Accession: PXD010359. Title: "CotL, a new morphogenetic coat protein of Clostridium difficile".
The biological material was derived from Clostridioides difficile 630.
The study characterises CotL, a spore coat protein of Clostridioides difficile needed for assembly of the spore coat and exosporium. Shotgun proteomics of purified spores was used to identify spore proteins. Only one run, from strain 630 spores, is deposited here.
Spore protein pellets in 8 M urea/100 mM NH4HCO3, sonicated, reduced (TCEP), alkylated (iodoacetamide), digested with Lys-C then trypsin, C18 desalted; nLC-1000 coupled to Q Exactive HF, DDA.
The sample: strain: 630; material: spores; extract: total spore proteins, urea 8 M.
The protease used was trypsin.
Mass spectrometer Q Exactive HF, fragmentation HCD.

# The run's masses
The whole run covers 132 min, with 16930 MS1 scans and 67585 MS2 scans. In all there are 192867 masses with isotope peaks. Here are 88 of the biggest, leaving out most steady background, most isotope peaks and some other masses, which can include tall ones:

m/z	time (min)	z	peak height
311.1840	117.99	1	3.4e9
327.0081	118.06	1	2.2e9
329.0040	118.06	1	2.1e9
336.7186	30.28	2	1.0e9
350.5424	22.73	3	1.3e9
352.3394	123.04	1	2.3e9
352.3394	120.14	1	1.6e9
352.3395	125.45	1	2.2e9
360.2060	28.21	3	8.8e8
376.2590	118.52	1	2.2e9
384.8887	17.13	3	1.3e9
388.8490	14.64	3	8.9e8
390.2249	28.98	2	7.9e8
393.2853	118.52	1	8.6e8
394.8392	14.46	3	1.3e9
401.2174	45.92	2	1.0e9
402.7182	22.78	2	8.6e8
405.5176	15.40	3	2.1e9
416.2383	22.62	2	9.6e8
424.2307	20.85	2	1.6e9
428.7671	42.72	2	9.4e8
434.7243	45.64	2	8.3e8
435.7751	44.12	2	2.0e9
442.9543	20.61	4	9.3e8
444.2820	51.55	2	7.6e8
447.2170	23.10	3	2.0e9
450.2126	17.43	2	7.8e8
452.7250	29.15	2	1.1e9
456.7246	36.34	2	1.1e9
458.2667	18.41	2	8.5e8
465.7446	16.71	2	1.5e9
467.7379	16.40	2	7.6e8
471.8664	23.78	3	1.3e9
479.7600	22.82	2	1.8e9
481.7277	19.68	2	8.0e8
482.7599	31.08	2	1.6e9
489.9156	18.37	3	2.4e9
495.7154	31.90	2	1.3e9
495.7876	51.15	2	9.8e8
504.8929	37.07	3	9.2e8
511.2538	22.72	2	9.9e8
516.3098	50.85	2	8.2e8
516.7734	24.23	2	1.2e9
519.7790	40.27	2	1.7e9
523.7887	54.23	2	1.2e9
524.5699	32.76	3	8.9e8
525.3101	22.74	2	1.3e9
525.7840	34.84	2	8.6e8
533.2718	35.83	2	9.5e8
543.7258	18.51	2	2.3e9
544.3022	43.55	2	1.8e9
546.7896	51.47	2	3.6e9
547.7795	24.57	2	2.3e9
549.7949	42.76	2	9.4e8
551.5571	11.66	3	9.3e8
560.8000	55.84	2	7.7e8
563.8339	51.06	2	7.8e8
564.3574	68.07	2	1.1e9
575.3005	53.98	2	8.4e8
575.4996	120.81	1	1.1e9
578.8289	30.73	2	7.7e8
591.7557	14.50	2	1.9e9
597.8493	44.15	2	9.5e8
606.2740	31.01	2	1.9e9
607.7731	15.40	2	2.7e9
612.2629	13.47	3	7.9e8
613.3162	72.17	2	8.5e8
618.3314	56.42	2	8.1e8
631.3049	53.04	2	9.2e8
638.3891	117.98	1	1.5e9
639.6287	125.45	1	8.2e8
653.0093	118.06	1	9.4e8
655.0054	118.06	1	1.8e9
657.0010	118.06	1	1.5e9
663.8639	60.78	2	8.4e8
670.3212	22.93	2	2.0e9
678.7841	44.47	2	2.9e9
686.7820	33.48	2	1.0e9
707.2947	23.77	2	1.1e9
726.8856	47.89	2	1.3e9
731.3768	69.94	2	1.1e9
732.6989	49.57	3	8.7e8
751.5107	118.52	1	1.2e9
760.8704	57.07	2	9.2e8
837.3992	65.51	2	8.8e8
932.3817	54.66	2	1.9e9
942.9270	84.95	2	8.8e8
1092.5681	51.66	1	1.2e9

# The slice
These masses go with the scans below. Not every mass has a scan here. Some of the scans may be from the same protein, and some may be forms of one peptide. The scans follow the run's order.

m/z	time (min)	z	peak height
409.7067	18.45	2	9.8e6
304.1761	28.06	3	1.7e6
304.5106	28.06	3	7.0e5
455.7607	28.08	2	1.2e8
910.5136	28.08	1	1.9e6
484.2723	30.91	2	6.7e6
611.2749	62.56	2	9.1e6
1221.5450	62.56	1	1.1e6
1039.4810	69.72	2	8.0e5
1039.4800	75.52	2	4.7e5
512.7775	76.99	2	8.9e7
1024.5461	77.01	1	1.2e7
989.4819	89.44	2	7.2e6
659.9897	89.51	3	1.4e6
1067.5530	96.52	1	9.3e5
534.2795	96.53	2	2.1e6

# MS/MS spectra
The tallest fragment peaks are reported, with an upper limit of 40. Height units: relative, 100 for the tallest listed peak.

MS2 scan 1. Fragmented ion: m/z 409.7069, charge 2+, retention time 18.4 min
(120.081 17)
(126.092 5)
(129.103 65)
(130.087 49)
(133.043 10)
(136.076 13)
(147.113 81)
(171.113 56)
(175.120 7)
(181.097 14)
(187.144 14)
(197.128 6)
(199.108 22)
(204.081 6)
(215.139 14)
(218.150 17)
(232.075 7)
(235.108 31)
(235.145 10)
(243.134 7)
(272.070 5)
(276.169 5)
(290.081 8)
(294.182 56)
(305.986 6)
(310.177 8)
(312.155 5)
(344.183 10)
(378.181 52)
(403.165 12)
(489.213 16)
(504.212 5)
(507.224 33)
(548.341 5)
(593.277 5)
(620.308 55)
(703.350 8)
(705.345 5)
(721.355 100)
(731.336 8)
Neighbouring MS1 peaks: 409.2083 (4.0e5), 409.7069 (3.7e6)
Plausible peptides:
1. PTLEC(cam)AK, probability 0.99
Fragment annotation: 129.10 [y1-H2O], 130.09 [y1-NH3], 133.04 [immonium C(cam)], 147.11 [y1], 171.11 [a2], 181.10 [b2-H2O], 187.14 [internal TL-CO], 197.13 [internal TL-H2O], 199.11 [b2], 204.08 [internal C(cam)A-CO], 215.14 [internal TL], 218.15 [y2], 232.08 [internal C(cam)A], 243.13 [internal LE], 272.07 [internal EC(cam)-H2O], 290.08 [internal EC(cam)], 294.18 [b3-H2O], 344.18 [internal TLE], 378.18 [y3], 403.17 [internal LEC(cam)], 489.21 [y4-H2O], 504.21 [internal TLEC(cam)], 507.22 [y4], 620.31 [y5], 703.35 [y6-H2O], 721.36 [y6]

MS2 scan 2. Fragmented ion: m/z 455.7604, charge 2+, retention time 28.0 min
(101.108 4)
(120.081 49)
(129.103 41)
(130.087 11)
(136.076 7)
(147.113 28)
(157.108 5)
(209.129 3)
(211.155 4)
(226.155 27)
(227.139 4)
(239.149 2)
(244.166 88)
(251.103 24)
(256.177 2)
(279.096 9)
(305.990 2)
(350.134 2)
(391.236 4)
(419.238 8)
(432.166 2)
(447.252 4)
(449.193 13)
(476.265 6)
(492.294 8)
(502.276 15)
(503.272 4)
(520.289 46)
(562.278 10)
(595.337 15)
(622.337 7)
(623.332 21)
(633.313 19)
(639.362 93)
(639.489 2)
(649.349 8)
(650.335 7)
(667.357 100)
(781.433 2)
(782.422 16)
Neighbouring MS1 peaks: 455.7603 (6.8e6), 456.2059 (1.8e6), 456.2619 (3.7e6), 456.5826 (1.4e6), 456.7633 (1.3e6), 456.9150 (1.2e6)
Plausible peptides:
1. RVYTFPK, probability 0.99
Fragment annotation: 101.11 [immonium K], 120.08 [immonium F], 129.10 [y1-H2O], 130.09 [y1-NH3], 136.08 [immonium Y], 147.11 [y1], 226.16 [y2-H2O], 227.14 [y2-NH3], 239.15 [b2-NH3], 244.17 [y2], 256.18 [b2], 391.24 [y3], 419.24 [b3], 447.25 [prec-NH3^2+], 492.29 [a4], 502.28 [b4-H2O], 520.29 [b4], 639.36 [a5], 649.35 [b5-H2O], 650.34 [b5-NH3], 667.36 [b5]

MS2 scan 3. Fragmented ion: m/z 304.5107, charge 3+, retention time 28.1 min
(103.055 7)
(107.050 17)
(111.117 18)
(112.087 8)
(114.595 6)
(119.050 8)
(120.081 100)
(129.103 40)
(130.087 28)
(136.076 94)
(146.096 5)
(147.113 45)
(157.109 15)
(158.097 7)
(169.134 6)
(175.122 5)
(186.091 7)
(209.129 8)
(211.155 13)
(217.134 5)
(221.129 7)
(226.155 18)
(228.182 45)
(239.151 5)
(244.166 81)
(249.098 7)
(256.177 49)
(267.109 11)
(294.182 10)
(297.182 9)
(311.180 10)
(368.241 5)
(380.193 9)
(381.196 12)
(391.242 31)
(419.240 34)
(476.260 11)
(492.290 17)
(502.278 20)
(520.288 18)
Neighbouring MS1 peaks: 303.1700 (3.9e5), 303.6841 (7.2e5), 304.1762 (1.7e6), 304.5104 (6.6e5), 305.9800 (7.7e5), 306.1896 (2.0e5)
Plausible peptides:
1. RVYTFPK as its M+1 isotope, probability 0.99
Fragment annotation: 112.09 [immonium R-NH3], 120.08 [b2-NH3^2+], 129.10 [y1-H2O], 130.09 [y1-NH3], 136.08 [immonium Y], 147.11 [y1], 226.16 [y2-H2O], 228.18 [a2], 239.15 [b2-NH3], 244.17 [y2], 256.18 [b2], 391.24 [a3], 419.24 [b3], 492.29 [a4], 502.28 [b4-H2O], 520.29 [b4]

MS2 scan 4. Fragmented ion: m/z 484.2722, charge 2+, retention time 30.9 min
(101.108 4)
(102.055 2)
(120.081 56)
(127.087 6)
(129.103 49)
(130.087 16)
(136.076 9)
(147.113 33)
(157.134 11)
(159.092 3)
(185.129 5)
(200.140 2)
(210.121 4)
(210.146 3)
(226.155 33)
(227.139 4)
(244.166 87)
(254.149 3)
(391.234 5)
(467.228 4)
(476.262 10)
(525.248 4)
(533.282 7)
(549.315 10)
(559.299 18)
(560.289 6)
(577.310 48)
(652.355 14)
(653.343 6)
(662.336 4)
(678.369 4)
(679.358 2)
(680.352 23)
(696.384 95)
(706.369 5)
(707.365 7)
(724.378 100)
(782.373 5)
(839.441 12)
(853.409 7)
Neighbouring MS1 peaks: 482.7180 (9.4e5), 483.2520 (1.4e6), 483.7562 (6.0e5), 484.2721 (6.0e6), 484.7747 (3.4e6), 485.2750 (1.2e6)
Against scan 2, this peptide measures about 57.02 Da heavier. Shared peaks include scan 2's y1, y2 and y3. Shifted by that mass: that scan's b3 to 476.26, b4 to 577.31, b5 to 724.38.
Plausible peptides:
1. (cam)-RVYTFPK, probability 0.70
2. anything else, probability 0.30
Fragment annotation: 101.11 [immonium K], 120.08 [immonium F], 129.10 [y1-H2O], 130.09 [y1-NH3], 136.08 [immonium Y], 147.11 [y1], 226.16 [y2-H2O], 227.14 [y2-NH3], 244.17 [y2], 391.23 [y3], 476.26 [b3], 549.32 [a4], 559.30 [b4-H2O], 577.31 [b4], 696.38 [a5], 706.37 [b5-H2O], 724.38 [b5]

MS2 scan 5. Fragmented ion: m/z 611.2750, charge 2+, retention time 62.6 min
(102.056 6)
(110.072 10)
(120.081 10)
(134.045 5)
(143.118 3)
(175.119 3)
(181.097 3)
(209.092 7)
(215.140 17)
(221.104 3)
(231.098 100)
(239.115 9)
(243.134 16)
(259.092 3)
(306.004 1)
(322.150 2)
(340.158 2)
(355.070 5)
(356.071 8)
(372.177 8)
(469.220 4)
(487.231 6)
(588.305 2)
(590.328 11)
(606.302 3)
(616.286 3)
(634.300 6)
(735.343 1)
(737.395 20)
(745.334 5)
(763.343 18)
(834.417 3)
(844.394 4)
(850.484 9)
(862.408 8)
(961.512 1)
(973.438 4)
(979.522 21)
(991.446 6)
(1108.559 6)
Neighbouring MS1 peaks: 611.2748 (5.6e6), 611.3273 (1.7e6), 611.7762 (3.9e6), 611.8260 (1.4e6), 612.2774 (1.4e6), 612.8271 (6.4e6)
Plausible peptides:
1. HTTFFEVEPD, probability 0.99
Fragment annotation: 102.06 [immonium E], 110.07 [immonium H], 120.08 [immonium F], 134.05 [y1], 221.10 [b2-H2O], 231.10 [y2], 239.12 [b2], 322.15 [b3-H2O], 340.16 [b3], 469.22 [b4-H2O], 487.23 [b4], 606.30 [a5], 616.29 [b5-H2O], 634.30 [b5], 735.34 [a6], 745.33 [b6-H2O], 763.34 [b6], 834.42 [a7], 844.39 [b7-H2O], 862.41 [b7], 973.44 [b8-H2O], 991.45 [b8]

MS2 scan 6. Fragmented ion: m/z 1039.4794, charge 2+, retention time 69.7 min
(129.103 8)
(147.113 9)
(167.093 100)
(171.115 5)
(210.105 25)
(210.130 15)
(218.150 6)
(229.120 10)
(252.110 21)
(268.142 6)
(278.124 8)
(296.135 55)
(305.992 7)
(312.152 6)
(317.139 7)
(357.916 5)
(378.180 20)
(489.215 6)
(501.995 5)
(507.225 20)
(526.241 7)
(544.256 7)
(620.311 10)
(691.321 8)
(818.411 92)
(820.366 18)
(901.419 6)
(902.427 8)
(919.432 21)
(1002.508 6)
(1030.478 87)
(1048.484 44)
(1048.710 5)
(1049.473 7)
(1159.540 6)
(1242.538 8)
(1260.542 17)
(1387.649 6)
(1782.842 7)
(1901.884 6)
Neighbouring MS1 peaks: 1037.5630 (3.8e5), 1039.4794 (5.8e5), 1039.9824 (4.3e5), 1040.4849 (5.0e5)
Compared with scan 1, the neutral mass is about 1259.54 Da heavier. Recurring here: that scan's y1, y2, y3, y4 and y5.
Plausible peptides:
1. H(cam)TTFFEVEPDPTLEC(cam)AK, probability 0.60
2. (cam)-HTTFFEVEPDPTLEC(cam)AK, probability 0.10
3. anything else, probability 0.30
Fragment annotation (first sequence): 129.10 [y1-H2O], 147.11 [y1], 167.09 [a1], 218.15 [y2], 229.12 [internal EV], 268.14 [a2], 278.12 [b2-H2O], 296.14 [b2], 378.18 [y3], 489.22 [y4-H2O], 507.23 [y4], 526.24 [b4-H2O], 544.26 [b4], 620.31 [y5], 691.32 [b5], 818.41 [y7], 820.37 [b6], 901.42 [b7-H2O], 919.43 [b7], 1030.48 [y9], 1048.48 [b8], 1159.54 [y10], 1242.54 [b10-H2O], 1260.54 [b10], 1387.65 [y12], 1782.84 [y15]

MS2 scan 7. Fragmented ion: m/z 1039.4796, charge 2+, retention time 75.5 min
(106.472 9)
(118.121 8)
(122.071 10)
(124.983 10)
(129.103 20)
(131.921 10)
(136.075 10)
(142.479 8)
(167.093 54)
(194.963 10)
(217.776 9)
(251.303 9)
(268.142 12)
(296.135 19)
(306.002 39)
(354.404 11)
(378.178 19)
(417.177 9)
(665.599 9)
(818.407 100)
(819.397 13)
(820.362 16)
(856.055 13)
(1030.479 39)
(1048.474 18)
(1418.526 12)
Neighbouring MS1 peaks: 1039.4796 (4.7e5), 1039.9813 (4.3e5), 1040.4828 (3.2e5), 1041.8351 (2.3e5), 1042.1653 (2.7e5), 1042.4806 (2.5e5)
Plausible peptides:
1. H(cam)TTFFEVEPDPTLEC(cam)AK, probability 0.30
2. (cam)-HTTFFEVEPDPTLEC(cam)AK, probability 0.05
3. anything else, probability 0.65
Fragment annotation (first sequence): 129.10 [y1-H2O], 167.09 [a1], 268.14 [a2], 296.14 [b2], 378.18 [y3], 818.41 [y7], 820.36 [b6], 1030.48 [y9], 1048.47 [b8]

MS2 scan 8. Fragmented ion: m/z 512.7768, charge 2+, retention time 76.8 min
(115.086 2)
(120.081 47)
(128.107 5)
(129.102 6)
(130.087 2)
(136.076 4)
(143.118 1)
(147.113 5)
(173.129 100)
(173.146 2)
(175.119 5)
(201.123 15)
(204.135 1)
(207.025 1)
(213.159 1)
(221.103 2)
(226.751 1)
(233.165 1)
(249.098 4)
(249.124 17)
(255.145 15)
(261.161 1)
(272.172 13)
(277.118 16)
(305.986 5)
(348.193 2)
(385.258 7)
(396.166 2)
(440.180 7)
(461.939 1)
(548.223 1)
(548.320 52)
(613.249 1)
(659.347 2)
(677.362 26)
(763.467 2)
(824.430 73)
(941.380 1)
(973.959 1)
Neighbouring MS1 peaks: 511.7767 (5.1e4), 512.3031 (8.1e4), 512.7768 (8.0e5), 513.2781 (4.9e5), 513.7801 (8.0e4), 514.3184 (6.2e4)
Plausible peptides:
1. SIFEYLPR, probability 0.99
Fragment annotation: 120.08 [immonium F], 136.08 [immonium Y], 173.13 [a2], 175.12 [y1], 201.12 [b2], 233.17 [internal IF-CO], 249.12 [internal FE-CO], 255.15 [y2-NH3], 261.16 [internal IF], 272.17 [y2], 277.12 [internal FE], 348.19 [b3], 385.26 [y3], 440.18 [internal FEY], 548.32 [y4], 659.35 [y5-H2O], 677.36 [y5], 824.43 [y6]

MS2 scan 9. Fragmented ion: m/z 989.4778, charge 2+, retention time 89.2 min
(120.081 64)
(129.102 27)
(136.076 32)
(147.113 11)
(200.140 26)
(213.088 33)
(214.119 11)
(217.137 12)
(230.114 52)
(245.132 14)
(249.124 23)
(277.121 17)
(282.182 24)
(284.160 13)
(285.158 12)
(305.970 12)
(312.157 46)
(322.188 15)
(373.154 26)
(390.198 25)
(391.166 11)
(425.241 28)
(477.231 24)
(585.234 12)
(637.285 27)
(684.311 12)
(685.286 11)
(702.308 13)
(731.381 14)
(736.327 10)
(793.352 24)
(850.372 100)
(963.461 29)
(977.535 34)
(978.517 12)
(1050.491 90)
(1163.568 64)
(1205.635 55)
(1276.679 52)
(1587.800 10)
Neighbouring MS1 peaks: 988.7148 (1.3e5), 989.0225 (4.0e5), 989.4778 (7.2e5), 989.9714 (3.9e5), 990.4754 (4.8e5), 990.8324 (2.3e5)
Plausible peptides:
1. EFNPDVIISIGGGSAMDAGK, probability 0.90
Fragment annotation: 120.08 [immonium F], 129.10 [y1-H2O], 147.11 [y1], 213.09 [internal PD], 249.12 [a2], 277.12 [b2], 285.16 [internal IGGG], 312.16 [internal PDV], 373.15 [b3-H2O], 390.20 [y4], 391.17 [b3], 425.24 [internal PDVI], 585.23 [b5-H2O], 684.31 [b6-H2O], 685.29 [b6-NH3], 702.31 [b6], 736.33 [y8], 793.35 [y9], 850.37 [y10], 963.46 [y11], 1050.49 [y12], 1163.57 [y13], 1276.68 [y14], 1587.80 [y17]

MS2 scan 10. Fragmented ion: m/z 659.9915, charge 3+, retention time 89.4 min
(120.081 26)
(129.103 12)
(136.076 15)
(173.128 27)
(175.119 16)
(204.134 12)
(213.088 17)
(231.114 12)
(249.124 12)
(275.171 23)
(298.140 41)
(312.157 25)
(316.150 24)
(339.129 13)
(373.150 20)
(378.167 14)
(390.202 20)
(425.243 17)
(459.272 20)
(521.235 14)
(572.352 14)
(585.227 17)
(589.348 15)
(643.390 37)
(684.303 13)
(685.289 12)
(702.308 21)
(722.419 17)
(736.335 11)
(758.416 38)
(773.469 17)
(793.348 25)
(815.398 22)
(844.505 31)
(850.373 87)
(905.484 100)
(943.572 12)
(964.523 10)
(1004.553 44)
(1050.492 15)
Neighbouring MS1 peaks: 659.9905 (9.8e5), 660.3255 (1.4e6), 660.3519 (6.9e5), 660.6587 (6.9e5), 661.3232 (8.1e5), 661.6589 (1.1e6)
The same neutral mass as scan 9, at another charge and at about the same time. Shared peaks include scan 9's b6, y4, y8, y9, y10 and y12.
Plausible peptides:
1. EFNPDVIISIGGGSAMDAGK, probability 0.99
Fragment annotation: 120.08 [immonium F], 129.10 [y1-H2O], 204.13 [y2], 249.12 [a2], 275.17 [y3], 312.16 [internal PDV], 373.15 [b3-H2O], 390.20 [y4], 521.24 [y5], 585.23 [b5-H2O], 684.30 [b6-H2O], 685.29 [b6-NH3], 702.31 [b6], 736.34 [y8], 793.35 [y9], 815.40 [b7], 850.37 [y10], 1050.49 [y12]

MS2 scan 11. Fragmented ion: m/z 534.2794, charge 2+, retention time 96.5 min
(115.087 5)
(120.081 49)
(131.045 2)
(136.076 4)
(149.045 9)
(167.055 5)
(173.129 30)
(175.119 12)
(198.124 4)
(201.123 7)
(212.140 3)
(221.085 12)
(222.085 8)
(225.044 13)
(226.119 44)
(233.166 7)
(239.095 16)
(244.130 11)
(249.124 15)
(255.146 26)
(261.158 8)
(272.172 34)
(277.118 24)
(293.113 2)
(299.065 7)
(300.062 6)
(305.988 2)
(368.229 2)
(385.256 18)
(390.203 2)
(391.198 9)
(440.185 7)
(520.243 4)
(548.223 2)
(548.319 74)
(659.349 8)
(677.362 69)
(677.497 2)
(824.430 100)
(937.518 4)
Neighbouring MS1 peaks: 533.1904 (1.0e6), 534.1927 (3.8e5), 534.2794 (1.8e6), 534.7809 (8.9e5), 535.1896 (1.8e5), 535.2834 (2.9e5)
Relative to scan 8, this peptide measures about 43.01 Da heavier. Shared peaks include scan 8's y1, y2, y3, y4, y5 and y6. Moved by the same mass: that scan's b2 to 244.13, b3 to 391.20.
Plausible peptides:
1. (carb)-SIFEYLPR, probability 0.90
Fragment annotation: 120.08 [immonium F], 131.05 [b1], 136.08 [immonium Y], 175.12 [y1], 226.12 [b2-H2O], 233.17 [internal IF-CO], 244.13 [b2], 249.12 [internal FE-CO], 255.15 [y2-NH3], 261.16 [internal IF], 272.17 [y2], 277.12 [internal FE], 293.11 [internal EY], 368.23 [y3-NH3], 385.26 [y3], 390.20 [internal IFE], 391.20 [b3], 440.19 [internal FEY], 520.24 [b4], 548.32 [y4], 659.35 [y5-H2O], 677.36 [y5], 824.43 [y6], 937.52 [y7]

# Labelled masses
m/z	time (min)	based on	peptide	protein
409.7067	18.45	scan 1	PTLEC(cam)AK	Aldehyde-alcohol dehydrogenase (A0AB74Q8D4)
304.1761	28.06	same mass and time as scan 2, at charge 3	RVYTFPK	Aldehyde-alcohol dehydrogenase (A0AB74Q8D4)
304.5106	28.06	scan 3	RVYTFPK as its M+1 isotope	Aldehyde-alcohol dehydrogenase (A0AB74Q8D4)
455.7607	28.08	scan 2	RVYTFPK	Aldehyde-alcohol dehydrogenase (A0AB74Q8D4)
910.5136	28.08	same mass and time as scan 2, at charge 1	RVYTFPK	Aldehyde-alcohol dehydrogenase (A0AB74Q8D4)
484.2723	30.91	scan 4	(cam)-RVYTFPK (uncertain)	Aldehyde-alcohol dehydrogenase (A0AB74Q8D4), if the peptide is right
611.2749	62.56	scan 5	HTTFFEVEPD	Aldehyde-alcohol dehydrogenase (A0AB74Q8D4)
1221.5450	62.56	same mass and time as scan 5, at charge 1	HTTFFEVEPD	Aldehyde-alcohol dehydrogenase (A0AB74Q8D4)
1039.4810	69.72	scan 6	H(cam)TTFFEVEPDPTLEC(cam)AK (uncertain)	Aldehyde-alcohol dehydrogenase (A0AB74Q8D4), if the peptide is right
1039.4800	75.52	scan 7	H(cam)TTFFEVEPDPTLEC(cam)AK (only a guess)	Aldehyde-alcohol dehydrogenase (A0AB74Q8D4), if the peptide is right
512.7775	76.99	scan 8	SIFEYLPR	Aldehyde-alcohol dehydrogenase (A0AB74Q8D4)
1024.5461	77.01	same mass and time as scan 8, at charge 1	SIFEYLPR	Aldehyde-alcohol dehydrogenase (A0AB74Q8D4)
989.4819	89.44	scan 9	EFNPDVIISIGGGSAMDAGK	Aldehyde-alcohol dehydrogenase (A0AB74Q8D4)
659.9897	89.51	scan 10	EFNPDVIISIGGGSAMDAGK	Aldehyde-alcohol dehydrogenase (A0AB74Q8D4)
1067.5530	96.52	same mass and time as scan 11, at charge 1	(carb)-SIFEYLPR	Aldehyde-alcohol dehydrogenase (A0AB74Q8D4)
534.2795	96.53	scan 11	(carb)-SIFEYLPR	Aldehyde-alcohol dehydrogenase (A0AB74Q8D4)

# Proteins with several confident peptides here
- Scans 1, 2, 3, 5, 8, 9, 10 and 11: 5 peptides of Aldehyde-alcohol dehydrogenase (adhE_1, A0AB74Q8D4). These scans cover residues 531-547, 555-574, 600-606 and 702-709 of its 884 residues. Scans 4, 6 and 7 may belong here too.